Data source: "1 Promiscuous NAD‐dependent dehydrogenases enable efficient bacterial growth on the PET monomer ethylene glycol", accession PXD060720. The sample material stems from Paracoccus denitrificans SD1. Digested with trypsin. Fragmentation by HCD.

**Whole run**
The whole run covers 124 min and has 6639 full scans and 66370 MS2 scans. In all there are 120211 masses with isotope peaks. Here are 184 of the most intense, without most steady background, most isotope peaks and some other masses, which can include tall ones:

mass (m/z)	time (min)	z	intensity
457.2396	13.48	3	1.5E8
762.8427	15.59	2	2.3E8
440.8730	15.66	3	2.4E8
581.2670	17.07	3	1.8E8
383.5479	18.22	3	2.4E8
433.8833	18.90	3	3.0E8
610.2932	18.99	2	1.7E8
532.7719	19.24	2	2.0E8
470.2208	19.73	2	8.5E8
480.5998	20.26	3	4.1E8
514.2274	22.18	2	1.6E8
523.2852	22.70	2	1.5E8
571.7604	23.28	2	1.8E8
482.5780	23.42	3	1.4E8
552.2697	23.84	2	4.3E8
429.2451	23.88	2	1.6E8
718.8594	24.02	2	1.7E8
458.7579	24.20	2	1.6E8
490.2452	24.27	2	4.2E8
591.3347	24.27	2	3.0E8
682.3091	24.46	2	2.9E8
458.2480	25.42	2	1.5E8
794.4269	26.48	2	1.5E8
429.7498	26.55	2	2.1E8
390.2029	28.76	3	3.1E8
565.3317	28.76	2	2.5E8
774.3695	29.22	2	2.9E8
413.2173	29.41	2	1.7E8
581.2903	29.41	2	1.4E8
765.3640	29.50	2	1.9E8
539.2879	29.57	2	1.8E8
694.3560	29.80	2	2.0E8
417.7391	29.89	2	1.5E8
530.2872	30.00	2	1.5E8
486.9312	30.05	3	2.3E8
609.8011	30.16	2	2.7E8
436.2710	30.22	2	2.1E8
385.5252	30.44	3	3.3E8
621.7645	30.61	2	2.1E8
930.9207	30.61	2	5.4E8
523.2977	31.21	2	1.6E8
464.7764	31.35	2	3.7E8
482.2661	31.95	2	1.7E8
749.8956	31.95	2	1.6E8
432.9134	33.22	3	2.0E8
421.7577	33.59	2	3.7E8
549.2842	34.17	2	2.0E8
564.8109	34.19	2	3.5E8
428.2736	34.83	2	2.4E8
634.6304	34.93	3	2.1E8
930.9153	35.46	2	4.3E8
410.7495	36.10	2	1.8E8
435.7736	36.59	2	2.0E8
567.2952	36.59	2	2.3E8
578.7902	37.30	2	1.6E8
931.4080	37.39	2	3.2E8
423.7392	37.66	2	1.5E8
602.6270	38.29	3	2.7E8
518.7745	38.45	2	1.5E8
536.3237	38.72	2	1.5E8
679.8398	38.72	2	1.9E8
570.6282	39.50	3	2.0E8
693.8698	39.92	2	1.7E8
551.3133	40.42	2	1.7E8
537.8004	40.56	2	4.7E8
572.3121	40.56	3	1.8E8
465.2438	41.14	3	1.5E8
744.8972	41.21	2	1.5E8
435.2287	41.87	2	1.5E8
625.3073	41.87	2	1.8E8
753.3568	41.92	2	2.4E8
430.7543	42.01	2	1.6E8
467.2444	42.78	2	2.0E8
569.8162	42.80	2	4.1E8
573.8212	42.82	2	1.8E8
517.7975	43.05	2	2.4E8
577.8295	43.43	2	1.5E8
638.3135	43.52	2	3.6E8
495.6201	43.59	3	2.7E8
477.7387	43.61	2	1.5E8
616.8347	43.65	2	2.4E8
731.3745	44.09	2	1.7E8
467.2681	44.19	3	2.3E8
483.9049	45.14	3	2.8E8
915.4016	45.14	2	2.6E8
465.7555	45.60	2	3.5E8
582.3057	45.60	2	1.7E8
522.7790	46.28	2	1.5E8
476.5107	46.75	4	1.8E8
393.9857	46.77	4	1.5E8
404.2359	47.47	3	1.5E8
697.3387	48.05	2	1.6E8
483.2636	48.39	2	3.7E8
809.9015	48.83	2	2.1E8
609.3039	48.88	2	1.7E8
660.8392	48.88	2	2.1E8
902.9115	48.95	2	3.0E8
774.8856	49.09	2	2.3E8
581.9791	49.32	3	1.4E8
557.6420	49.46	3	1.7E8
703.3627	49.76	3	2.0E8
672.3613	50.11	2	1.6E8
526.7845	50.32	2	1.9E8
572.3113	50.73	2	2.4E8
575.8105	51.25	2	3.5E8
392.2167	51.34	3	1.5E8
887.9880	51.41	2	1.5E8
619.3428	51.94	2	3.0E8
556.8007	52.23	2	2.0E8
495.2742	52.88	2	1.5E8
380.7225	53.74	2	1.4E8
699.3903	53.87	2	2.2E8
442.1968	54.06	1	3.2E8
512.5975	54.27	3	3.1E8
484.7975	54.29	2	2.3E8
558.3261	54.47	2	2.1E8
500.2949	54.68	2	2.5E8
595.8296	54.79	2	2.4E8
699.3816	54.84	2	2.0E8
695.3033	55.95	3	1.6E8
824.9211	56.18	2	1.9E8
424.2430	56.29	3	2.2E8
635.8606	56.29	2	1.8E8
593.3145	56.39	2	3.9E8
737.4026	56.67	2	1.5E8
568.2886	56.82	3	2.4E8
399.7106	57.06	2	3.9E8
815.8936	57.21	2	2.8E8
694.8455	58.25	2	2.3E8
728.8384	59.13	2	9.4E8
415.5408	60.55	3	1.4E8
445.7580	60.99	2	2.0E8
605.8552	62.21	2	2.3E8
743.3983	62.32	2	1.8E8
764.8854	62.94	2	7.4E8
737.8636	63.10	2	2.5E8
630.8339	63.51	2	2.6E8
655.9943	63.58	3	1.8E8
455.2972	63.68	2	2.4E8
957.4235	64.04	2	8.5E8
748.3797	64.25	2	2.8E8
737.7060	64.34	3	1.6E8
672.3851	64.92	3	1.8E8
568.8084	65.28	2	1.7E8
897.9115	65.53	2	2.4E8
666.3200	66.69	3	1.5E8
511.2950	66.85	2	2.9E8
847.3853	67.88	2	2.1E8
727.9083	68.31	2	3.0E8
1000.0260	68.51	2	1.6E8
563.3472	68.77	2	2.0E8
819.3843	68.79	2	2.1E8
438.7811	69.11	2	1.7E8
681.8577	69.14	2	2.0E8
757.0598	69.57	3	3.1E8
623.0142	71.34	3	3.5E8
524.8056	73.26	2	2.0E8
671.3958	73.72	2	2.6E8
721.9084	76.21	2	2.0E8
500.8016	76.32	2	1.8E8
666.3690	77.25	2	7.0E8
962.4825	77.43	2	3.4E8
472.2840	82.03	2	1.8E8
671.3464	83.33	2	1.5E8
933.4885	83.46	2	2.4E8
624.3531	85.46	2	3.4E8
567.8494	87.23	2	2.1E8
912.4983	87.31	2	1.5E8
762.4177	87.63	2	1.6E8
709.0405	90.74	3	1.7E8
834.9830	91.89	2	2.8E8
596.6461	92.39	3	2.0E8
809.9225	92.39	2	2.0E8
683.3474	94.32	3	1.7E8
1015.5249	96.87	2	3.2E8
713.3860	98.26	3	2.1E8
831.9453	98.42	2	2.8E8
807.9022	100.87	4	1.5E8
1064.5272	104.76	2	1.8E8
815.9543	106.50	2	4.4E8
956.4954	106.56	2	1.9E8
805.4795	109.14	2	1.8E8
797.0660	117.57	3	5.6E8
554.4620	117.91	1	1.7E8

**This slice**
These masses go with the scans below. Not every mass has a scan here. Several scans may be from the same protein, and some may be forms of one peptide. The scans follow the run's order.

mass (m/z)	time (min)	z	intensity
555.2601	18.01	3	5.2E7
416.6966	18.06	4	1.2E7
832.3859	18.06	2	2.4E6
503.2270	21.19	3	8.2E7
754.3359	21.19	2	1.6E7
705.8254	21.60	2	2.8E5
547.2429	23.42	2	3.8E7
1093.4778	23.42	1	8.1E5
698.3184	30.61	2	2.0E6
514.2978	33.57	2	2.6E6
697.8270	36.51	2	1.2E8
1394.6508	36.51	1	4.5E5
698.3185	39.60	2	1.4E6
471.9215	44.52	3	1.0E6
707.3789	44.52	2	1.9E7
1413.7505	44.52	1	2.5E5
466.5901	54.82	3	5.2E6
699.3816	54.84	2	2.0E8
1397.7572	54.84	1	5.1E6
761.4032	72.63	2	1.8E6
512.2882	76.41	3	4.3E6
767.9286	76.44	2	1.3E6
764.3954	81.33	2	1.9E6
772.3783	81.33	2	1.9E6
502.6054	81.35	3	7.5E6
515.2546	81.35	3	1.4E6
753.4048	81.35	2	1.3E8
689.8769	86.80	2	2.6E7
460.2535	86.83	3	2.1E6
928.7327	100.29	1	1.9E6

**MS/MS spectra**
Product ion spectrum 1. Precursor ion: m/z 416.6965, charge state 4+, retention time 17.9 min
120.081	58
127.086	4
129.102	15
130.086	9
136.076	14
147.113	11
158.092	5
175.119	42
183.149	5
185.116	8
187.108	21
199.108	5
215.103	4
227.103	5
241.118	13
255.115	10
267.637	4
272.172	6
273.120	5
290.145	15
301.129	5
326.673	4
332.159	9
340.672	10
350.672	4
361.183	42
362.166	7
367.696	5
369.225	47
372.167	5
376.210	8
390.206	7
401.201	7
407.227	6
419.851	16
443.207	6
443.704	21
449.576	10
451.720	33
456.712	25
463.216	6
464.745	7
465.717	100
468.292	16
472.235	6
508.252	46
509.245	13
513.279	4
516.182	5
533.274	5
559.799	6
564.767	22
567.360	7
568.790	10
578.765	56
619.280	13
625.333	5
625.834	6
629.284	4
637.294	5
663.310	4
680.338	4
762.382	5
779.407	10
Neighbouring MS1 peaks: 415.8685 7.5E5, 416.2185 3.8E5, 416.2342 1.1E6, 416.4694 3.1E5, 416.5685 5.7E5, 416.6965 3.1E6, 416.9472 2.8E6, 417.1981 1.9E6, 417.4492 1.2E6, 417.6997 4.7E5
Assigned peaks:
- 175.12: y1
- 290.15: y2
- 361.18: y3
- 508.25: y4
- 637.29: y5
- 350.67: b5^2
- 465.72: b7^2
- 578.77: b9^2
- 158.09: y1-17
- 273.12: y2-17
- 619.28: y5-18
- 456.71: b7-18^2
- 199.11: int TP
- 227.10: int PE
- 120.08: imm F
Peptide call: REEREETPEFADR
Estimated probability: 99%
Source protein: Small ribosomal subunit protein uS5 (rpsE, A1B044)

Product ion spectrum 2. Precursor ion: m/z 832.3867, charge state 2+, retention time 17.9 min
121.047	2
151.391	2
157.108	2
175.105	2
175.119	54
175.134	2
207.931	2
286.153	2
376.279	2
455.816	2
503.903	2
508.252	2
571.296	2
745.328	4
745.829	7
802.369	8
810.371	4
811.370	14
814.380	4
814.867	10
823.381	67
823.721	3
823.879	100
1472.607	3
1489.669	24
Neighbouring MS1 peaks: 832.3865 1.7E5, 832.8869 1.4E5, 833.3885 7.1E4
Assigned peaks:
- 175.12: y1
- 508.25: y4
- 286.15: b2
- 571.30: b4
- 1489.67: b12
- 745.33: b12^2
- 157.11: y1-18
- 745.83: y12-17^2
- 811.37: b6-18
- 823.38: precursor-18^2
- 823.88: precursor-17^2
Peptide call: REEREETPEFADR
Estimated probability: 90%
Source protein: Small ribosomal subunit protein uS5 (rpsE, A1B044)

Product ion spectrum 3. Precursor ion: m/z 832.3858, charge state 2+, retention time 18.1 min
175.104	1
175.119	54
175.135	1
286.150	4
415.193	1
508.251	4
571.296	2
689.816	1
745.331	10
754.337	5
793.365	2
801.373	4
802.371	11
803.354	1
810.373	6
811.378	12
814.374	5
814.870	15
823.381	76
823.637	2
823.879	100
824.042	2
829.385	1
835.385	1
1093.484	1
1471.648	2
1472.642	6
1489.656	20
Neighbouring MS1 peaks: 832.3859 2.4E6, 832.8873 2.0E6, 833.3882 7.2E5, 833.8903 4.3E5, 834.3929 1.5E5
Same precursor as scan 2 and at about the same time. The peaks in common include scan 2's b2, b4, b12, b12^2, y1 and y4.
Assigned peaks:
- 175.12: y1
- 508.25: y4
- 1093.48: y9
- 689.82: y11^2
- 754.34: y12^2
- 286.15: b2
- 415.19: b3
- 571.30: b4
- 829.39: b6
- 1489.66: b12
- 745.33: b12^2
- 811.38: b6-18
- 1471.65: b12-18
- 1472.64: b12-17
- 823.38: precursor-18^2
- 823.88: precursor-17^2
Peptide call: REEREETPEFADR
Estimated probability: 99%
Source protein: Small ribosomal subunit protein uS5 (rpsE, A1B044)

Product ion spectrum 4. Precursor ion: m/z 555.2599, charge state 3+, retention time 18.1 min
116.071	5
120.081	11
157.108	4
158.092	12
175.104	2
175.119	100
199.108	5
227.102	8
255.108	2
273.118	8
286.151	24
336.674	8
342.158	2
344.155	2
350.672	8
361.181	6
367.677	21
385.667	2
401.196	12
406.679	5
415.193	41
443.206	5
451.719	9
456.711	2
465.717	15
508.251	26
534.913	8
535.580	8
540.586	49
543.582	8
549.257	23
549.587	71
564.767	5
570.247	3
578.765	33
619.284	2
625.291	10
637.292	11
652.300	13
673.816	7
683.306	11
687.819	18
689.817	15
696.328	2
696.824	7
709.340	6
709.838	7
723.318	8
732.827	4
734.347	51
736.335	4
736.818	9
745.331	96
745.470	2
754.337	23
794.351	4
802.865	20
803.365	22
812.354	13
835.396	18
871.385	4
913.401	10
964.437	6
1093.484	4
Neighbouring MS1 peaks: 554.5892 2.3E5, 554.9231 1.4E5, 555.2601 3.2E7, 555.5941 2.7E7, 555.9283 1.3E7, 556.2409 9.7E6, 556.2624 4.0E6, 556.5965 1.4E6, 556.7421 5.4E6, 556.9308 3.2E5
The same neutral mass as scan 3, at another charge and at about the same time. Shared peaks include that scan's b2, b3, b12^2, y1, y4, y9, y11^2 and y12^2.
Assigned peaks:
- 175.12: y1
- 361.18: y3
- 508.25: y4
- 637.29: y5
- 734.35: y6
- 367.68: y6^2
- 835.40: y7
- 964.44: y8
- 1093.48: y9
- 625.29: y10^2
- 689.82: y11^2
- 754.34: y12^2
- 286.15: b2
- 415.19: b3
- 350.67: b5^2
- 465.72: b7^2
- 578.77: b9^2
- 652.30: b10^2
- 687.82: b11^2
- 745.33: b12^2
- 157.11: y1-18
- 158.09: y1-17
- 273.12: y2-17
- 344.16: y3-17
- 619.28: y5-18
- 683.31: b5-17
- 342.16: b5-17^2
- 812.35: b6-17
- 406.68: b6-17^2
- 913.40: b7-17
- 456.71: b7-18^2
- 570.25: b9-17^2
- 736.82: b12-17^2
- 549.26: precursor-18^3
- 549.59: precursor-17^3
- 199.11: int TP
- 227.10: int PE
- 120.08: imm F
Peptide call: REEREETPEFADR
Estimated probability: 99%
Source protein: Small ribosomal subunit protein uS5 (rpsE, A1B044)

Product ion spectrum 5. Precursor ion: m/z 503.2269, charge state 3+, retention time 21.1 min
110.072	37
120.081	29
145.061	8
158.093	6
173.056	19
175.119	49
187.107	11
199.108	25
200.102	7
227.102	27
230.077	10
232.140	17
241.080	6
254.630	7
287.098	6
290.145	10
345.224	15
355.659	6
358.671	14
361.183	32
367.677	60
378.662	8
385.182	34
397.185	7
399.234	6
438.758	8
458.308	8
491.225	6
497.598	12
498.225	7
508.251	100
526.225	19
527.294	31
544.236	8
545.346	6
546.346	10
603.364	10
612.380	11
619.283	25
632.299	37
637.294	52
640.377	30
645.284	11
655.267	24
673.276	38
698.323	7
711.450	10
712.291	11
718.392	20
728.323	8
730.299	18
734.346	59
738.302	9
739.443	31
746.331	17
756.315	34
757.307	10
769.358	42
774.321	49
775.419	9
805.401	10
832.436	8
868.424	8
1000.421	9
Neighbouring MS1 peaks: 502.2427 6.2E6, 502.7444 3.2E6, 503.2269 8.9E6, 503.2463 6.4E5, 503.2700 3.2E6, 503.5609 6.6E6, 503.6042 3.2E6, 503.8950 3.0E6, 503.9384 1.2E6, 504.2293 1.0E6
Against scan 1, this peptide measures about 156.10 Da lighter. The peaks in common include that scan's y1, y2, y3, y4 and y5.
Assigned peaks:
- 175.12: y1
- 290.15: y2
- 361.18: y3
- 508.25: y4
- 254.63: y4^2
- 637.29: y5
- 734.35: y6
- 367.68: y6^2
- 544.24: b4
- 673.28: b5
- 774.32: b6
- 1000.42: b8
- 158.09: y1-17
- 491.23: y4-17
- 619.28: y5-18
- 358.67: y6-18^2
- 241.08: b2-18
- 397.19: b3-18
- 526.23: b4-18
- 655.27: b5-18
- 756.32: b6-18
- 378.66: b6-18^2
- 645.28: a5
- 746.33: a6
- 199.11: int TP
- 227.10: int PE
- 120.08: imm F
Peptide call: EEREETPEFADR
Estimated probability: 99%
Source protein: Small ribosomal subunit protein uS5 (rpsE, A1B044)

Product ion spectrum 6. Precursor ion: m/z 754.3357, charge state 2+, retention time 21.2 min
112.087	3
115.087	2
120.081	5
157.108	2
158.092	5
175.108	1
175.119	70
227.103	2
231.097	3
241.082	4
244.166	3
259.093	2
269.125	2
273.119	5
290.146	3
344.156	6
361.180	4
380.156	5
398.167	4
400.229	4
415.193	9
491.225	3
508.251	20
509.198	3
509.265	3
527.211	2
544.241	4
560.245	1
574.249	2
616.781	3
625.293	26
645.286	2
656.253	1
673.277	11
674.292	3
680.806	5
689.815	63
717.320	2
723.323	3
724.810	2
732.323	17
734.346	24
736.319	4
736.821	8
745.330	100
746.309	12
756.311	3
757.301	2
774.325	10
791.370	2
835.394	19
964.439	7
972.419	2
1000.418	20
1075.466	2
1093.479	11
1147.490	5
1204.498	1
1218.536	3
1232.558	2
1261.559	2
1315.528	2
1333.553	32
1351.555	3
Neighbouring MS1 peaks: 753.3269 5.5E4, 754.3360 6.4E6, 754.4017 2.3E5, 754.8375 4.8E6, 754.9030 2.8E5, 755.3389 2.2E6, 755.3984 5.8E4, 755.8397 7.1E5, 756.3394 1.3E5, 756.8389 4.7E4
The same neutral mass as scan 5, in a different charge state and at about the same time. Recurring here: that scan's b5, b6, b8, y1, y2, y3, y4 and y6.
Assigned peaks:
- 175.12: y1
- 290.15: y2
- 361.18: y3
- 508.25: y4
- 734.35: y6
- 835.39: y7
- 964.44: y8
- 1093.48: y9
- 625.29: y10^2
- 689.82: y11^2
- 259.09: b2
- 415.19: b3
- 544.24: b4
- 673.28: b5
- 774.33: b6
- 1000.42: b8
- 1147.49: b9
- 574.25: b9^2
- 1218.54: b10
- 1333.55: b11
- 157.11: y1-18
- 158.09: y1-17
- 273.12: y2-17
- 344.16: y3-17
- 491.23: y4-17
- 717.32: y6-17
- 1075.47: y9-18
- 1232.56: y10-17
- 616.78: y10-17^2
- 680.81: y11-18^2
- 241.08: b2-18
- 398.17: b3-17
- 527.21: b4-17
- 656.25: b5-17
- 756.31: b6-18
- 757.30: b6-17
- 231.10: a2
- 645.29: a5
- 745.33: precursor-18^2
- 227.10: int PE
- 112.09: imm R-17
- 120.08: imm F
Peptide call: EEREETPEFADR
Estimated probability: 99%
Source protein: Small ribosomal subunit protein uS5 (rpsE, A1B044)

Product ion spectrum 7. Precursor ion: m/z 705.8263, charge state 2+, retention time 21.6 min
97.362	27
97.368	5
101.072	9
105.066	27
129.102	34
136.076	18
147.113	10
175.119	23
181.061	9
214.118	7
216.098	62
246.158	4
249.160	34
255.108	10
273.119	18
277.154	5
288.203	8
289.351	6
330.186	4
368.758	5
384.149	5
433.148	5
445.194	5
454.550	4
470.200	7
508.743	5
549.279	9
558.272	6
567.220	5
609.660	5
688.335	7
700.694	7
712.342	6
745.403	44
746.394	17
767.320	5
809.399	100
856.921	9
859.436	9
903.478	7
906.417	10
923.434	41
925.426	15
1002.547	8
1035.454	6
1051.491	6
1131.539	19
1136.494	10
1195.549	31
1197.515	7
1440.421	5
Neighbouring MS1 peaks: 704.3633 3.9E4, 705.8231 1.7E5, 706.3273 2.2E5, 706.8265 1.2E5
Assigned peaks:
- 175.12: y1
- 288.20: y2
- 549.28: y4
- 712.34: y5
- 809.40: y6
- 923.43: y7
- 1051.49: y8
- 1195.55: y10
- 216.10: b2
- 273.12: b3
- 745.40: y6-64
- 859.44: y7-64
- 906.42: y7-17
- 255.11: b3-18
- 470.20: b5-18
- 101.07: imm Q
- 136.08: imm Y
Peptide call: SQGSQNPYNM(+15.99)IR
Estimated probability: 99%
Source protein: Small ribosomal subunit protein uS5 (rpsE, A1B044)

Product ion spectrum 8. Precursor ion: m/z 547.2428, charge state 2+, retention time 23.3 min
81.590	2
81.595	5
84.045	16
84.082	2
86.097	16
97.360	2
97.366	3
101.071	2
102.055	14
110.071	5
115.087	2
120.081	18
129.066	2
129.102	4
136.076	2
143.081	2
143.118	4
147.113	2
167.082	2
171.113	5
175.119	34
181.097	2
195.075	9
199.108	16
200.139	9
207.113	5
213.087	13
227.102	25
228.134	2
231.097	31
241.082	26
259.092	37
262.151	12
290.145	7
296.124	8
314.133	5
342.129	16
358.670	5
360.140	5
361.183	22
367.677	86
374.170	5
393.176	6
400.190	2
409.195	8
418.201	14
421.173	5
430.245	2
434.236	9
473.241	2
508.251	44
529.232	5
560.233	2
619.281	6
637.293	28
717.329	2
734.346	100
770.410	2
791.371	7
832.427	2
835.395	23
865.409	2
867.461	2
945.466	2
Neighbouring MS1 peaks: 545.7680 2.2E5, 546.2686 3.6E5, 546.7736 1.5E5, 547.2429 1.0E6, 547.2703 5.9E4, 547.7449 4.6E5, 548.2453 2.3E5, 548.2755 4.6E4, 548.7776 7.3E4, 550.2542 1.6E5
Compared with scan 6, this peptide measures about 414.19 Da lighter. Recurring here: that scan's b2, y1, y2, y3, y4, y6 and y7. Shifted by that mass, divided by the ion's charge: that scan's b6 to 360.14 (b3 here), y10^2 to 418.20 (y7^2 here).
Assigned peaks:
- 175.12: y1
- 290.15: y2
- 361.18: y3
- 508.25: y4
- 637.29: y5
- 734.35: y6
- 367.68: y6^2
- 835.40: y7
- 418.20: y7^2
- 259.09: b2
- 360.14: b3
- 619.28: y5-18
- 358.67: y6-18^2
- 409.20: y7-18^2
- 241.08: b2-18
- 342.13: b3-18
- 102.06: a1
- 231.10: a2
- 171.11: int TP-28
- 181.10: int TP-18
- 199.11: int TP
- 227.10: int PE
- 374.17: int PEF
- 560.23: int PEFAD
- 84.05: imm E-18
- 120.08: imm F
Peptide call: EETPEFADR
Estimated probability: 99%
Source protein: Small ribosomal subunit protein uS5 (rpsE, A1B044)

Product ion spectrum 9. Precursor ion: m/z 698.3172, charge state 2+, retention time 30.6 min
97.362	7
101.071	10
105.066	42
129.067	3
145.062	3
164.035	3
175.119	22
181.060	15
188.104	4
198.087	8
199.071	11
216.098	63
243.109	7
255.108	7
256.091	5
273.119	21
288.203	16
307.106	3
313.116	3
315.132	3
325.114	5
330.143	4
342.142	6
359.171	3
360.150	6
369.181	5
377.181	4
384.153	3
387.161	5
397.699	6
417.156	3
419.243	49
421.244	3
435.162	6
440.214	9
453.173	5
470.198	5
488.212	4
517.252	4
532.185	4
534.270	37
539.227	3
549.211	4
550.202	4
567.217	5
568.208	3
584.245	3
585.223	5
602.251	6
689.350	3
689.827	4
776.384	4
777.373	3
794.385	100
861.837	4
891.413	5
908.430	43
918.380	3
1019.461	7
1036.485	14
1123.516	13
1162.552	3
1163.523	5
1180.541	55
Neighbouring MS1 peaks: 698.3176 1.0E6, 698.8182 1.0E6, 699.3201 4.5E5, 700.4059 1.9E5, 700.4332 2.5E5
Compared with scan 7, this peptide measures about 15.02 Da lighter. Shared peaks include that scan's b2, b3, y1 and y2. Moved by the same mass: scan 7's y4 to 534.27, y6 to 794.39, y7 to 908.43, y8 to 1036.49, y10 to 1180.54.
Assigned peaks:
- 175.12: y1
- 288.20: y2
- 419.24: y3
- 534.27: y4
- 794.39: y6
- 397.70: y6^2
- 908.43: y7
- 1036.49: y8
- 1123.52: y9
- 1180.54: y10
- 216.10: b2
- 273.12: b3
- 360.15: b4
- 488.21: b5
- 602.25: b6
- 1019.46: y8-17
- 1163.52: y10-17
- 198.09: b2-18
- 199.07: b2-17
- 255.11: b3-18
- 256.09: b3-17
- 342.14: b4-18
- 470.20: b5-18
- 584.25: b6-18
- 585.22: b6-17
- 188.10: a2
- 145.06: int GS
- 243.11: int QN
- 330.14: int SQN
- 387.16: int GSQN
- 101.07: imm Q
Peptide call: SQGSQNPYN(+0.98)MIR
Estimated probability: 99%
Source protein: Small ribosomal subunit protein uS5 (rpsE, A1B044)

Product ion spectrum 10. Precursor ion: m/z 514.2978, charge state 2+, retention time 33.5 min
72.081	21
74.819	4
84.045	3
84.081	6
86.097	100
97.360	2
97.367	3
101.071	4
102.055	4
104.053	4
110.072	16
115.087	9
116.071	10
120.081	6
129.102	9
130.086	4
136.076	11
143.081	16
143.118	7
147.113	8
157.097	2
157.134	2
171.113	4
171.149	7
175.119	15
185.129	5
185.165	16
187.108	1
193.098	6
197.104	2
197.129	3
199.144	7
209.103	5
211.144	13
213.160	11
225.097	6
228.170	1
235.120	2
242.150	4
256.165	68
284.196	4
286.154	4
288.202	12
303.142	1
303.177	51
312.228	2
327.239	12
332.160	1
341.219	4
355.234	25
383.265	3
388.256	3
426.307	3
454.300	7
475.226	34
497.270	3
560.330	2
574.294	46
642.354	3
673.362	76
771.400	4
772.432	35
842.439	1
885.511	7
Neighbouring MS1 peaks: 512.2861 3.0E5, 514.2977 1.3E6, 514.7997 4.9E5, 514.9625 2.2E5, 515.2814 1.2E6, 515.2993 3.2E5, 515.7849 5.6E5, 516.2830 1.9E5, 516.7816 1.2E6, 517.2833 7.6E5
Assigned peaks:
- 175.12: y1
- 303.18: y2
- 475.23: y4
- 574.29: y5
- 673.36: y6
- 772.43: y7
- 885.51: y8
- 143.08: b2
- 256.17: b3
- 355.23: b4
- 454.30: b5
- 286.15: y2-17
- 115.09: a2
- 228.17: a3
- 327.24: a4
- 426.31: a5
- 129.10: int VG-28
- 157.10: int VG
- 157.13: int AL-28
- 171.15: int VV-28
- 185.13: int AL
- 185.17: int LV-28
- 199.14: int VV
- 213.16: int LV
- 284.20: int ALV
- 312.23: int LVV
- 383.27: int ALVV
- 72.08: imm V
- 84.05: imm Q-17
- 86.10: imm L/I
- 101.07: imm Q
Peptide call: AALVVVGDQR
Estimated probability: 99%
Source protein: Small ribosomal subunit protein uS5 (rpsE, A1B044)

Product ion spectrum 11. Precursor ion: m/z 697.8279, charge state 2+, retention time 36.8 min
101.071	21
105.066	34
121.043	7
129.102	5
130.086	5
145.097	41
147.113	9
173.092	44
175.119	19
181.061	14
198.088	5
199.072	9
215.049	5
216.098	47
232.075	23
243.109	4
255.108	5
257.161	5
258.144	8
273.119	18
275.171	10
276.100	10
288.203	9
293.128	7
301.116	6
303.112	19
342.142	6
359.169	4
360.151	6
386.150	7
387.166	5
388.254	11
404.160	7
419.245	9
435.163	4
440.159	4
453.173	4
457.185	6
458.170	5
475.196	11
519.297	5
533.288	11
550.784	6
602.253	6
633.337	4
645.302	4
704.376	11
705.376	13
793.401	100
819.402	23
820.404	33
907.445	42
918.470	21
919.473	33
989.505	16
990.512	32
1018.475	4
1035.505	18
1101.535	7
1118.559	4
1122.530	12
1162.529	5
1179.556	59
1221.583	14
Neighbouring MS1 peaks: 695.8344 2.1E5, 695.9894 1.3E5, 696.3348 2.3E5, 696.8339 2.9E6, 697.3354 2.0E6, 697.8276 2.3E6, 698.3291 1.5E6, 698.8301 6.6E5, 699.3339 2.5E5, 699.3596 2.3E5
Relative to scan 9, this peptide measures about 0.98 Da lighter. Recurring here: that scan's b2, b3, b4, b6, y1, y2 and y3. Shifted by that mass: that scan's y4 to 533.29, y6 to 793.40, y7 to 907.45, y8 to 1035.51, y9 to 1122.53.
Assigned peaks:
- 175.12: y1
- 288.20: y2
- 419.25: y3
- 533.29: y4
- 793.40: y6
- 907.45: y7
- 1035.51: y8
- 1122.53: y9
- 1179.56: y10
- 216.10: b2
- 273.12: b3
- 360.15: b4
- 602.25: b6
- 1018.48: y8-17
- 1162.53: y10-17
- 645.30: y11-18^2
- 198.09: b2-18
- 199.07: b2-17
- 255.11: b3-18
- 342.14: b4-18
- 243.11: int QN
- 101.07: imm Q
Peptide call: SQGSQNPYNMIR
Estimated probability: 99%
Source protein: Small ribosomal subunit protein uS5 (rpsE, A1B044)

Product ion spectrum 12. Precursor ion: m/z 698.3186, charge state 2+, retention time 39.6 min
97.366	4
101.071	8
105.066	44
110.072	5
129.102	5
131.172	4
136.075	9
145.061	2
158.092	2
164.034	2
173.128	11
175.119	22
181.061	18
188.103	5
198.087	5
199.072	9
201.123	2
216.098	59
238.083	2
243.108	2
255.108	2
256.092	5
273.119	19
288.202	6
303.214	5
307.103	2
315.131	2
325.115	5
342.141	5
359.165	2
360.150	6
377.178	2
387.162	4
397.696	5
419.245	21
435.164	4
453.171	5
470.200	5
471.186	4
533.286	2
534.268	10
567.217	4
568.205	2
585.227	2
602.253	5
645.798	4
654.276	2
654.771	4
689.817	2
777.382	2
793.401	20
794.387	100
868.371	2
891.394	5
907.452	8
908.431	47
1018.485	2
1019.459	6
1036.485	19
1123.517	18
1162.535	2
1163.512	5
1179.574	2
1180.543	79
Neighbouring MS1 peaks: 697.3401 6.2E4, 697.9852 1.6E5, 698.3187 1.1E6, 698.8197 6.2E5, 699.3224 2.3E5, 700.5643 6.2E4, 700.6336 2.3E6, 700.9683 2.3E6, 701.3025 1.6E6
Same precursor as scan 9, but 9 min later. Shared peaks include scan 9's y3, y4, y6, y6^2, y7, y8, y9 and y10.
Assigned peaks:
- 175.12: y1
- 288.20: y2
- 419.25: y3
- 534.27: y4
- 794.39: y6
- 397.70: y6^2
- 908.43: y7
- 1036.49: y8
- 1123.52: y9
- 1180.54: y10
- 216.10: b2
- 273.12: b3
- 360.15: b4
- 602.25: b6
- 158.09: y1-17
- 891.39: y7-17
- 1019.46: y8-17
- 1162.54: y10-18
- 1163.51: y10-17
- 645.80: y11-18^2
- 198.09: b2-18
- 199.07: b2-17
- 255.11: b3-18
- 256.09: b3-17
- 342.14: b4-18
- 470.20: b5-18
- 471.19: b5-17
- 585.23: b6-17
- 188.10: a2
- 145.06: int GS
- 243.11: int QN
- 387.16: int GSQN
- 101.07: imm Q
- 136.08: imm Y
Peptide call: SQGSQNPYN(+0.98)MIR
Estimated probability: 98%
Source protein: Small ribosomal subunit protein uS5 (rpsE, A1B044)

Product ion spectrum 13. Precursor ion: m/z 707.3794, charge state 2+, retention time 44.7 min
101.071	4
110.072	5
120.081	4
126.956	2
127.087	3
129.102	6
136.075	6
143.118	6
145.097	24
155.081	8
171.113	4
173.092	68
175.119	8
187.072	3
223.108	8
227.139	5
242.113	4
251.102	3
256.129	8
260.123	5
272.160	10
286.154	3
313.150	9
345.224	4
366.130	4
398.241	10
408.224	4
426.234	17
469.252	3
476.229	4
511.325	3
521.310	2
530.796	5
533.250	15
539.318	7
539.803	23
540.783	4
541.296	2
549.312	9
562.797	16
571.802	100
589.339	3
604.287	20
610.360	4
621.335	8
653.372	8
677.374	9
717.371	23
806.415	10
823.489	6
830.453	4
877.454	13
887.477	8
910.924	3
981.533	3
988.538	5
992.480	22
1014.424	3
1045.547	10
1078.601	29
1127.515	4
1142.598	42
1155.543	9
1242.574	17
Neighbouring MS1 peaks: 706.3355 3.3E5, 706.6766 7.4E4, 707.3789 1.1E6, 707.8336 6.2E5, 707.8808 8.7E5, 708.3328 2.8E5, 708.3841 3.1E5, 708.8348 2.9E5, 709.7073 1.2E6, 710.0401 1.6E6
Assigned peaks:
- 175.12: y1
- 476.23: y4
- 533.25: y5
- 604.29: y6
- 717.37: y7
- 830.45: y8
- 887.48: y9
- 1045.55: y11
- 1142.60: y12
- 571.80: y12^2
- 621.34: y13^2
- 173.09: b2
- 272.16: b3
- 426.23: b5
- 469.25: y5-64
- 653.37: y7-64
- 1078.60: y12-64
- 539.80: y12-64^2
- 562.80: y12-18^2
- 589.34: y13-64^2
- 155.08: b2-18
- 408.22: b5-18
- 145.10: a2
- 398.24: a5
- 143.12: int AV-28
- 171.11: int AV
- 256.13: int PGT
- 313.15: int PGTG
- 539.32: int PGTGII
Peptide call: TAVPGTGIIAGGPM(+15.99)R
Estimated probability: 99%
Source protein: Small ribosomal subunit protein uS5 (rpsE, A1B044)
Another precursor seems to contribute: TASYDAEQGFGLR, 2+, precursor 707.83. Ions: b3 260.12, y3 345.22, y5 549.31, y6 677.37, y7 806.42, y8 877.45, y9 992.48, y10 1155.54, y11 1242.57

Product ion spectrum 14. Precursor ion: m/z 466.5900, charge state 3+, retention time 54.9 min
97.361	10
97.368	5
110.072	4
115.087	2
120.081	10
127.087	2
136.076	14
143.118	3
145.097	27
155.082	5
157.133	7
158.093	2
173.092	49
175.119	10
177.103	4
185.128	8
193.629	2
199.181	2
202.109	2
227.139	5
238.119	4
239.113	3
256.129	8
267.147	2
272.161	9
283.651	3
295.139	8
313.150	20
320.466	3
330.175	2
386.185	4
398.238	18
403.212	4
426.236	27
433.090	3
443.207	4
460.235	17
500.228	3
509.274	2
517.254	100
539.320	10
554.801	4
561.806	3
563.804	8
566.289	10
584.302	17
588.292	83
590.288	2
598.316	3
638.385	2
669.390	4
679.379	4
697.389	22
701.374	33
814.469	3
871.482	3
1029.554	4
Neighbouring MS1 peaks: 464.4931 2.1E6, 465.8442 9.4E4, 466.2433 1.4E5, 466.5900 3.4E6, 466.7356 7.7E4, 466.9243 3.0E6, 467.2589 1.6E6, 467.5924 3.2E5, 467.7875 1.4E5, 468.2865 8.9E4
Against scan 13, the neutral mass is about 16.00 Da lighter. Shared peaks include scan 13's b2, b3, b5 and y1. Shifted by that mass: scan 13's y4 to 460.24, y5 to 517.25, y6 to 588.29, y7 to 701.37, y8 to 814.47.
Assigned peaks:
- 175.12: y1
- 403.21: y3
- 202.11: y3^2
- 460.24: y4
- 517.25: y5
- 588.29: y6
- 701.37: y7
- 814.47: y8
- 871.48: y9
- 1029.55: y11
- 563.80: y12^2
- 173.09: b2
- 272.16: b3
- 426.24: b5
- 584.30: b7
- 697.39: b8
- 158.09: y1-17
- 386.19: y3-17
- 443.21: y4-17
- 500.23: y5-17
- 554.80: y12-18^2
- 155.08: b2-18
- 509.27: b6-18
- 566.29: b7-18
- 679.38: b8-18
- 145.10: a2
- 398.24: a5
- 669.39: a8
- 157.13: int IA-28
- 185.13: int IA
- 238.12: int PGT-18
- 256.13: int PGT
- 313.15: int PGTG
- 539.32: int PGTGII
Peptide call: TAVPGTGIIAGGPMR
Estimated probability: 99%
Source protein: Small ribosomal subunit protein uS5 (rpsE, A1B044)

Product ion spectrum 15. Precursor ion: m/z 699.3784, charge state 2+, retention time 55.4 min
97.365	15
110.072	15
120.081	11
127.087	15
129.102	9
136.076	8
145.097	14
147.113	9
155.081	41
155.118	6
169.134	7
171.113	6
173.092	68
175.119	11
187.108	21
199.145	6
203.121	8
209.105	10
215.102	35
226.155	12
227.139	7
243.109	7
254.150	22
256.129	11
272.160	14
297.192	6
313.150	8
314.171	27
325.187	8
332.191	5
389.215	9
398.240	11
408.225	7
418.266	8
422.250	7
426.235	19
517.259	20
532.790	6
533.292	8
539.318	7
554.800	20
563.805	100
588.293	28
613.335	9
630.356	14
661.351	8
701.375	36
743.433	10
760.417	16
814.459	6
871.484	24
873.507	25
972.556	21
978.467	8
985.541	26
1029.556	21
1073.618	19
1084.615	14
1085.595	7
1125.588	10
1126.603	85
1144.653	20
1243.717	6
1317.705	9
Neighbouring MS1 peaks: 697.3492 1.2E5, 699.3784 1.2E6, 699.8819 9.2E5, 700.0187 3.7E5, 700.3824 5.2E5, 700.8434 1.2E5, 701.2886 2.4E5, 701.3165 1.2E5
The same neutral mass as scan 14, at another charge and at about the same time. The peaks in common include that scan's y1, y5, y6, y7, y8, y9, y11 and y12^2.
Assigned peaks:
- 175.12: y1
- 517.26: y5
- 588.29: y6
- 701.38: y7
- 814.46: y8
- 871.48: y9
- 1029.56: y11
- 1126.60: y12
- 563.81: y12^2
- 613.34: y13^2
- 173.09: b2
- 272.16: b3
- 426.24: b5
- 554.80: y12-18^2
- 155.08: b2-18
- 254.15: b3-18
- 408.23: b5-18
- 145.10: a2
- 398.24: a5
- 171.11: int AV
- 256.13: int PGT
- 313.15: int PGTG
- 325.19: int AVPG
- 539.32: int PGTGII
Peptide call: TAVPGTGIIAGGPMR
Estimated probability: 99%
Source protein: Small ribosomal subunit protein uS5 (rpsE, A1B044)

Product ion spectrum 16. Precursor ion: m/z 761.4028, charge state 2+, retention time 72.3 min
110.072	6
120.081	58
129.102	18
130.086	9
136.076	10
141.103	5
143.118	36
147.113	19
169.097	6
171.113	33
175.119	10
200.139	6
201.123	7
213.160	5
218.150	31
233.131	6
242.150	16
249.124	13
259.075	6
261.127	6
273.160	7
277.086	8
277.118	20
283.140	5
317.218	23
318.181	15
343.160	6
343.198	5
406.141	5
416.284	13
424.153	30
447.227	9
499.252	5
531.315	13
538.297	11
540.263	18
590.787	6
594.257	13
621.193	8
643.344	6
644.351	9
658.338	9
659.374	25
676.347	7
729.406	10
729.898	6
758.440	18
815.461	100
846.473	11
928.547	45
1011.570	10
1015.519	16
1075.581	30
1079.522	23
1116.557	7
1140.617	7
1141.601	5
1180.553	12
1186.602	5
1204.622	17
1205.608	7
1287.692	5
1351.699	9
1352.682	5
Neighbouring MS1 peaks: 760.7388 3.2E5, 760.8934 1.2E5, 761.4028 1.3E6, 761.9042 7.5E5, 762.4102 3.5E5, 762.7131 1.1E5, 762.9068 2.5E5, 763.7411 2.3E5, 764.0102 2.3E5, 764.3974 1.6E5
Assigned peaks:
- 147.11: y1
- 218.15: y2
- 317.22: y3
- 416.28: y4
- 531.32: y5
- 659.37: y6
- 758.44: y7
- 815.46: y8
- 928.55: y9
- 1075.58: y10
- 538.30: y10^2
- 1204.62: y11
- 1351.70: y12
- 676.35: y12^2
- 171.11: b2
- 318.18: b3
- 447.23: b4
- 594.26: b5
- 129.10: y1-18
- 130.09: y1-17
- 200.14: y2-18
- 201.12: y2-17
- 1186.60: y11-18
- 1287.69: y12-64
- 644.35: y12-64^2
- 643.34: b6-64
- 143.12: a2
- 729.41: precursor-64^2
- 233.13: int M(+15.99)L-28
- 249.12: int FE-28
- 259.08: int EM(+15.99)-18
- 261.13: int M(+15.99)L
- 277.09: int EM(+15.99)
- 277.12: int FE
- 343.16: int VQD
- 406.14: int FEM(+15.99)-18
- 424.15: int FEM(+15.99)
- 120.08: imm F
Peptide call: AVFEM(+15.99)LGVQDVVAK
Estimated probability: 99%
Source protein: Small ribosomal subunit protein uS5 (rpsE, A1B044)

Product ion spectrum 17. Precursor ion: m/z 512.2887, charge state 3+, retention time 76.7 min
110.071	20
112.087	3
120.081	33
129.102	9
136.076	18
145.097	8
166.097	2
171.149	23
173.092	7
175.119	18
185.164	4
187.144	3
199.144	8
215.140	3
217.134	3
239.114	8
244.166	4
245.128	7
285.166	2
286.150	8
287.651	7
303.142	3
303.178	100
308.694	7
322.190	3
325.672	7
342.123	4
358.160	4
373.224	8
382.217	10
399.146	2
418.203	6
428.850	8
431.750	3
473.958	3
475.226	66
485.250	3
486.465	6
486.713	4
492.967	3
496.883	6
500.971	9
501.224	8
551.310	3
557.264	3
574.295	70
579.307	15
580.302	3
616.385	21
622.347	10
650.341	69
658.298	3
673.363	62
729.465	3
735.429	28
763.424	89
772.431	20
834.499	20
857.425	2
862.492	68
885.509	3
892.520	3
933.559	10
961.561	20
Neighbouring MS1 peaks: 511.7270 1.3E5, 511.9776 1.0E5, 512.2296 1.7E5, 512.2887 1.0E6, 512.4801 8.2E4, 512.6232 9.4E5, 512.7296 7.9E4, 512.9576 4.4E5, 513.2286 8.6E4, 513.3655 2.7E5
Compared with scan 10, the neutral mass is about 507.26 Da heavier. Recurring here: that scan's y1, y2, y4, y5, y6, y7 and y8. Moved by the same mass: scan 10's b2 to 650.34 (b6 here), b3 to 763.42 (b7 here), b4 to 862.49 (b8 here), b5 to 961.56 (b9 here).
Assigned peaks:
- 175.12: y1
- 303.18: y2
- 418.20: y3
- 475.23: y4
- 574.30: y5
- 287.65: y5^2
- 673.36: y6
- 772.43: y7
- 885.51: y8
- 579.31: b5
- 650.34: b6
- 325.67: b6^2
- 763.42: b7
- 382.22: b7^2
- 862.49: b8
- 431.75: b8^2
- 961.56: b9
- 285.17: y2-18
- 286.15: y2-17
- 557.26: y5-17
- 551.31: a5
- 622.35: a6
- 735.43: a7
- 834.50: a8
- 171.15: int VV-28
- 199.14: int VV
- 112.09: imm R-17
- 120.08: imm F
Peptide call: RFGFAALVVVGDQR
Estimated probability: 99%
Source protein: Small ribosomal subunit protein uS5 (rpsE, A1B044)

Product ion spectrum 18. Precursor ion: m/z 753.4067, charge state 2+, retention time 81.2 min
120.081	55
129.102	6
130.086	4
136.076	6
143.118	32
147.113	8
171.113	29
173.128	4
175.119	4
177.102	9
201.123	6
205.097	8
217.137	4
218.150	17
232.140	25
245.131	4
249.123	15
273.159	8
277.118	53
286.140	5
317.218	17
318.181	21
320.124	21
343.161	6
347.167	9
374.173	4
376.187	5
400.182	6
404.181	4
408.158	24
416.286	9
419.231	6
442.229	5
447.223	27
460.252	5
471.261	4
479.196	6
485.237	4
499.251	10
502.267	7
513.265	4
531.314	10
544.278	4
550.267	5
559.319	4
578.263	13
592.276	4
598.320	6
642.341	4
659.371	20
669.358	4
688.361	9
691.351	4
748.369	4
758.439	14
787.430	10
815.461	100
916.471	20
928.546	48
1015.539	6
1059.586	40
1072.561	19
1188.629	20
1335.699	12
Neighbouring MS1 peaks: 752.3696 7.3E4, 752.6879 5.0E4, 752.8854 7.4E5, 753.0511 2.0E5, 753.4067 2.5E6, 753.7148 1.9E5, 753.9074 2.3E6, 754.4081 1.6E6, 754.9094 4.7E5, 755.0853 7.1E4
Against scan 16, the neutral mass is about 15.99 Da lighter. The peaks in common include scan 16's y2, y3, y4, y5, y6, y7, y8 and y9. Moved by the same mass: scan 16's b5 to 578.26, y10 to 1059.59, y11 to 1188.63, y12 to 1335.70.
Assigned peaks:
- 147.11: y1
- 218.15: y2
- 317.22: y3
- 416.29: y4
- 531.31: y5
- 659.37: y6
- 758.44: y7
- 815.46: y8
- 928.55: y9
- 1059.59: y10
- 1188.63: y11
- 1335.70: y12
- 171.11: b2
- 318.18: b3
- 447.22: b4
- 578.26: b5
- 691.35: b6
- 748.37: b7
- 129.10: y1-18
- 130.09: y1-17
- 201.12: y2-17
- 642.34: y6-17
- 143.12: a2
- 419.23: a4
- 550.27: a5
- 217.14: int ML-28
- 245.13: int ML
- 249.12: int FE-28
- 277.12: int FE
- 343.16: int VQD
- 374.17: int EML
- 376.19: int VFE
- 400.18: int GVQD
- 408.16: int FEM
- 442.23: int VQDV
- 120.08: imm F
Peptide call: AVFEMLGVQDVVAK
Estimated probability: 99%
Source protein: Small ribosomal subunit protein uS5 (rpsE, A1B044)

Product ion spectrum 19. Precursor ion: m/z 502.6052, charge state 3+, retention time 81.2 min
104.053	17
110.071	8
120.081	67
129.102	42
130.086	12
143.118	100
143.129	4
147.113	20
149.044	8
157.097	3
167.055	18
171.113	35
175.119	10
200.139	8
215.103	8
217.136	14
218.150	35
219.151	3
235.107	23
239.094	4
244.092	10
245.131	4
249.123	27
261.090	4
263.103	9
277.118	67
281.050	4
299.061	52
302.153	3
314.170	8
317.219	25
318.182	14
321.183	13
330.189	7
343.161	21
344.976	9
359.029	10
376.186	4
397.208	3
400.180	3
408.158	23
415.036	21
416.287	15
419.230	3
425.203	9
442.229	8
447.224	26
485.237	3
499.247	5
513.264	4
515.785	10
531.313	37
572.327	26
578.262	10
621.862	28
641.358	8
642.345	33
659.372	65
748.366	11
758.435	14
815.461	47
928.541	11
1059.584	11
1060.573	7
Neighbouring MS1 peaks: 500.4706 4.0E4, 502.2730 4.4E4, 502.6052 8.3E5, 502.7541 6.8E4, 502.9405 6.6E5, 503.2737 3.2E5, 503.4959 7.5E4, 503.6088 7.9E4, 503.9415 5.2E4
Same neutral mass as scan 18, in a different charge state and at about the same time. The peaks in common include that scan's y3, y4, y5, y6, y7, y8, y9 and y10.
Assigned peaks:
- 147.11: y1
- 218.15: y2
- 317.22: y3
- 416.29: y4
- 531.31: y5
- 659.37: y6
- 330.19: y6^2
- 758.44: y7
- 815.46: y8
- 928.54: y9
- 1059.58: y10
- 171.11: b2
- 318.18: b3
- 447.22: b4
- 578.26: b5
- 748.37: b7
- 129.10: y1-18
- 130.09: y1-17
- 200.14: y2-18
- 641.36: y6-18
- 642.35: y6-17
- 321.18: y6-18^2
- 143.12: a2
- 419.23: a4
- 157.10: int GV
- 215.10: int DV
- 217.14: int ML-28
- 244.09: int QD
- 245.13: int ML
- 249.12: int FE-28
- 261.09: int EM
- 277.12: int FE
- 302.15: int MLG
- 314.17: int DVV
- 343.16: int VQD
- 376.19: int VFE
- 400.18: int GVQD
- 408.16: int FEM
- 442.23: int VQDV
- 104.05: imm M
- 120.08: imm F
- 219.15: y2 isotope
Peptide call: AVFEMLGVQDVVAK
Estimated probability: 99%
Source protein: Small ribosomal subunit protein uS5 (rpsE, A1B044)

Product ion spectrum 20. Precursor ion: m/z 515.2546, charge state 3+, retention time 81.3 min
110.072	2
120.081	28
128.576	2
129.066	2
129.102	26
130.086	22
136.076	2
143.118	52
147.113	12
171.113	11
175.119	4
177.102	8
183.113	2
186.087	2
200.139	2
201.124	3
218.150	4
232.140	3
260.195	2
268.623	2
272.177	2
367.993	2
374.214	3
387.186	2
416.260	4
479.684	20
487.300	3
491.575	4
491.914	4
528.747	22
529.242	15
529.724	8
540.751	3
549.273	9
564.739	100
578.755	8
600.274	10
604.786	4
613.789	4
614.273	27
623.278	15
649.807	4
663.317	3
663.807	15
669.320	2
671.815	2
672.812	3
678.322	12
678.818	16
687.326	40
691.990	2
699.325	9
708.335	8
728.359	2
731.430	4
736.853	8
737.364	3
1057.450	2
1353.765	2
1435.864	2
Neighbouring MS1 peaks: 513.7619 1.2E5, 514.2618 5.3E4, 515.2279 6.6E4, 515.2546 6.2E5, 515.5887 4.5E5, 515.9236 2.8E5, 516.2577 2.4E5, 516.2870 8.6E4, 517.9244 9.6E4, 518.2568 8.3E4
Assigned peaks:
- 147.11: y1
- 218.15: y2
- 549.27: y10^2
- 613.79: y11^2
- 687.33: y12^2
- 736.85: y13^2
- 491.58: y13^3
- 171.11: b2
- 129.10: y1-18
- 130.09: y1-17
- 200.14: y2-18
- 201.12: y2-17
- 540.75: y10-17^2
- 604.79: y11-18^2
- 678.32: y12-18^2
- 678.82: y12-17^2
- 143.12: a2
- 120.08: imm F
- 491.91: y13^3 isotope
Peptide call: AVFEMLGVQDVVAK with a calcium ion in place of two protons (+37.947 Da) (unlocalised)
Estimated probability: 40%
Other contenders: other - 60%
Source protein: Small ribosomal subunit protein uS5 (rpsE, A1B044), if the peptide is right

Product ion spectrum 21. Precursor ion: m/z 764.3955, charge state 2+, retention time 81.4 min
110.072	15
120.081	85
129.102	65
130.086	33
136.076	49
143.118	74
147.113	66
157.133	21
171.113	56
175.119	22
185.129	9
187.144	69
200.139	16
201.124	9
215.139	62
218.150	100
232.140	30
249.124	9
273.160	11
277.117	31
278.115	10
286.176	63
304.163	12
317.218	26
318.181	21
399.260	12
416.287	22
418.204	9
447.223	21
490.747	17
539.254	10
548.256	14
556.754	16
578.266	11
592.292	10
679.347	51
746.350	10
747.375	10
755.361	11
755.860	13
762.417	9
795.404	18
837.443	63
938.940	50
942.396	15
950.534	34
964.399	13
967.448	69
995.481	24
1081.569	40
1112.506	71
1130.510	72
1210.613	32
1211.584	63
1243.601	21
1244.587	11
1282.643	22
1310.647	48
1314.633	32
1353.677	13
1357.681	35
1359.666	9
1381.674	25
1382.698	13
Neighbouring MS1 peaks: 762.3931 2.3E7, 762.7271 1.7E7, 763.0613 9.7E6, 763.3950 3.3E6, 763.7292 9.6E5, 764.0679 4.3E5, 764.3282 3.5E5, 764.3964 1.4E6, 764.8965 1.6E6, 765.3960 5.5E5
Relative to scan 18, the neutral mass is about 21.98 Da heavier. Shared peaks include scan 18's b2, b3, b4, b5, y1, y2, y3 and y4. Moved by the same mass: that scan's y8 to 837.44, y9 to 950.53, y10 to 1081.57, y11 to 1210.61, y12 to 1357.68.
Assigned peaks:
- 147.11: y1
- 218.15: y2
- 317.22: y3
- 416.29: y4
- 837.44: y8
- 950.53: y9
- 1081.57: y10
- 1210.61: y11
- 1357.68: y12
- 679.35: y12^2
- 171.11: b2
- 318.18: b3
- 447.22: b4
- 578.27: b5
- 1112.51: b10
- 1211.58: b11
- 1310.65: b12
- 1381.67: b13
- 129.10: y1-18
- 130.09: y1-17
- 200.14: y2-18
- 201.12: y2-17
- 399.26: y4-17
- 762.42: y7-18
- 143.12: a2
- 1282.64: a12
- 1353.68: a13
- 249.12: int FE-28
- 277.12: int FE
- 120.08: imm F
Peptide call: AVFEMLGVQDVVAK plus a sodium ion in place of a proton (+21.982 Da), site not determined
Estimated probability: 90%
Source protein: Small ribosomal subunit protein uS5 (rpsE, A1B044)

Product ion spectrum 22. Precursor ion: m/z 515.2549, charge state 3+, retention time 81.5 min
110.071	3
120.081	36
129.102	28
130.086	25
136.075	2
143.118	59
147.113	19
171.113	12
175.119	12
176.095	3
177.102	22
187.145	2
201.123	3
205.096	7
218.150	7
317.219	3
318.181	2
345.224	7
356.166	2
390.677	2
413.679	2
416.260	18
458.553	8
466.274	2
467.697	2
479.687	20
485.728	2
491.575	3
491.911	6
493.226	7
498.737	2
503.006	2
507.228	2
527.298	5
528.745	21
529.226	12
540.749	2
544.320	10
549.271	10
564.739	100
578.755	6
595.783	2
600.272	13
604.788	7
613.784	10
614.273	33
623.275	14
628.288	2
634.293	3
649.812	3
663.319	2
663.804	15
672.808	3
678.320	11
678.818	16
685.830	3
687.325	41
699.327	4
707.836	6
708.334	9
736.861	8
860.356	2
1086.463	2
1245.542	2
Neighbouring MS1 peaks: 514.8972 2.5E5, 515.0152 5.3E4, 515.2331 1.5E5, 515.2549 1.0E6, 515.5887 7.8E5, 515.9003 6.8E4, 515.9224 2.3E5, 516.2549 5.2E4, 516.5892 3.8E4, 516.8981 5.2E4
Against scan 18, this peptide measures about 37.94 Da heavier. The peaks in common include scan 18's b2, b3, y1, y2 and y3.
Assigned peaks:
- 147.11: y1
- 218.15: y2
- 317.22: y3
- 549.27: y10^2
- 687.33: y12^2
- 458.55: y12^3
- 736.86: y13^2
- 491.58: y13^3
- 171.11: b2
- 318.18: b3
- 129.10: y1-18
- 130.09: y1-17
- 201.12: y2-17
- 604.79: y11-18^2
- 678.32: y12-18^2
- 678.82: y12-17^2
- 143.12: a2
- 507.23: int VFEM
- 120.08: imm F
Peptide call: AVFEMLGVQDVVAK, carrying a calcium ion in place of two protons (+37.947 Da) at an undetermined site
Estimated probability: 90%
Source protein: Small ribosomal subunit protein uS5 (rpsE, A1B044)

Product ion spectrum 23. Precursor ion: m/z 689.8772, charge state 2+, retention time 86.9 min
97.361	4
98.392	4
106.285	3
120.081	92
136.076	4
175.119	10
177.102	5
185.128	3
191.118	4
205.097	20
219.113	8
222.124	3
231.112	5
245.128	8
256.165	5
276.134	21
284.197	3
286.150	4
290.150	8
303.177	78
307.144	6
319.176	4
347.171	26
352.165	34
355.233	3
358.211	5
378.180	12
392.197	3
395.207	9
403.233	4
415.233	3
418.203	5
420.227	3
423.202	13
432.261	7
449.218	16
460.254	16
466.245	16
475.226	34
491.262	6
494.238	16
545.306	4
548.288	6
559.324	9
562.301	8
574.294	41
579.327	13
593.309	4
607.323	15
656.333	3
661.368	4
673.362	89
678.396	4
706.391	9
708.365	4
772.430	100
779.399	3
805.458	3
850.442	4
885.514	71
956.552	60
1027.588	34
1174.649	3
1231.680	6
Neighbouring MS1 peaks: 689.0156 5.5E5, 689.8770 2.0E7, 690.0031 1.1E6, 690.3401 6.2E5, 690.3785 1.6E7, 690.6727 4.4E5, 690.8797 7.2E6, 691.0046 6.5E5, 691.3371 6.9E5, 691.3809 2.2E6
Relative to scan 17, the neutral mass is about 156.10 Da lighter. Shared peaks include that scan's y1, y2, y3, y4, y5, y6, y7 and y8. Shifted by that mass: scan 17's b5 to 423.20 (b4 here), b6 to 494.24 (b5 here), b7 to 607.32 (b6 here), b8 to 706.39 (b7 here), b9 to 805.46 (b8 here).
Assigned peaks:
- 175.12: y1
- 303.18: y2
- 418.20: y3
- 475.23: y4
- 574.29: y5
- 673.36: y6
- 772.43: y7
- 885.51: y8
- 956.55: y9
- 1027.59: y10
- 1174.65: y11
- 1231.68: y12
- 205.10: b2
- 352.17: b3
- 423.20: b4
- 494.24: b5
- 607.32: b6
- 706.39: b7
- 805.46: b8
- 286.15: y2-17
- 656.33: y6-17
- 177.10: a2
- 395.21: a4
- 466.25: a5
- 579.33: a6
- 678.40: a7
- 185.13: int AL
- 191.12: int FA-28
- 219.11: int FA
- 256.17: int AAL
- 276.13: int GFA
- 284.20: int ALV
- 290.15: int FAA
- 347.17: int GFAA
- 355.23: int AALV
- 403.23: int FAAL
- 120.08: imm F
Peptide call: FGFAALVVVGDQR
Estimated probability: 99%
Source protein: Small ribosomal subunit protein uS5 (rpsE, A1B044)

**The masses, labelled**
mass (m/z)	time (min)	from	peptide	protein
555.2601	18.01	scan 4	REEREETPEFADR	rpsE
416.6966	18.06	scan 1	REEREETPEFADR	rpsE
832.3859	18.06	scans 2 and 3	REEREETPEFADR	rpsE
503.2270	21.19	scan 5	EEREETPEFADR	rpsE
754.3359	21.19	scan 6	EEREETPEFADR	rpsE
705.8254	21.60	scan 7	SQGSQNPYNM(+15.99)IR	rpsE
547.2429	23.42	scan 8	EETPEFADR	rpsE
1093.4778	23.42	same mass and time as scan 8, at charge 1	EETPEFADR	rpsE
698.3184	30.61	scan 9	SQGSQNPYN(+0.98)MIR	rpsE
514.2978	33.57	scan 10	AALVVVGDQR	rpsE
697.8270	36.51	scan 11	SQGSQNPYNMIR	rpsE
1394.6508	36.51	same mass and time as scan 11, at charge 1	SQGSQNPYNMIR	rpsE
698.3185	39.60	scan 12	SQGSQNPYN(+0.98)MIR	rpsE
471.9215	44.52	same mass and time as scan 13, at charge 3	TAVPGTGIIAGGPM(+15.99)R	rpsE
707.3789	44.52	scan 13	TAVPGTGIIAGGPM(+15.99)R	rpsE
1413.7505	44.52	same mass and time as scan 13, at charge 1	TAVPGTGIIAGGPM(+15.99)R	rpsE
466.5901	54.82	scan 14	TAVPGTGIIAGGPMR	rpsE
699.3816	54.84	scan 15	TAVPGTGIIAGGPMR	rpsE
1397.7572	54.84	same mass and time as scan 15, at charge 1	TAVPGTGIIAGGPMR	rpsE
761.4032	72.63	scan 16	AVFEM(+15.99)LGVQDVVAK	rpsE
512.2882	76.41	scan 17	RFGFAALVVVGDQR	rpsE
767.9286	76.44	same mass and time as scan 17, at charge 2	RFGFAALVVVGDQR	rpsE
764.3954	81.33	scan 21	AVFEMLGVQDVVAK, carrying a sodium ion in place of a proton (+21.982 Da) at an undetermined site	rpsE
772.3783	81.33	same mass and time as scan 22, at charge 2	AVFEMLGVQDVVAK with a calcium ion in place of two protons (+37.947 Da) (unlocalised)	rpsE
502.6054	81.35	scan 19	AVFEMLGVQDVVAK	rpsE
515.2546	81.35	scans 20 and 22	AVFEMLGVQDVVAK with a calcium ion in place of two protons (+37.947 Da) (unlocalised)	rpsE
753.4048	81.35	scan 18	AVFEMLGVQDVVAK	rpsE
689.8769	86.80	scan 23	FGFAALVVVGDQR	rpsE
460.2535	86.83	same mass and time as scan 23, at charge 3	FGFAALVVVGDQR	rpsE
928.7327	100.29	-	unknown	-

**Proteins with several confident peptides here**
- Scans 1, 2, 3, 4, 5, 6, 7, 8, 9, 10, 11, 12, 13, 14, 15, 16, 17, 18, 19, 21, 22 and 23: 9 peptides of Small ribosomal subunit protein uS5 (rpsE, A1B044). These scans cover residues 11-23, 39-52 and 108-148 of its 188 residues. Scan 20 may belong here too.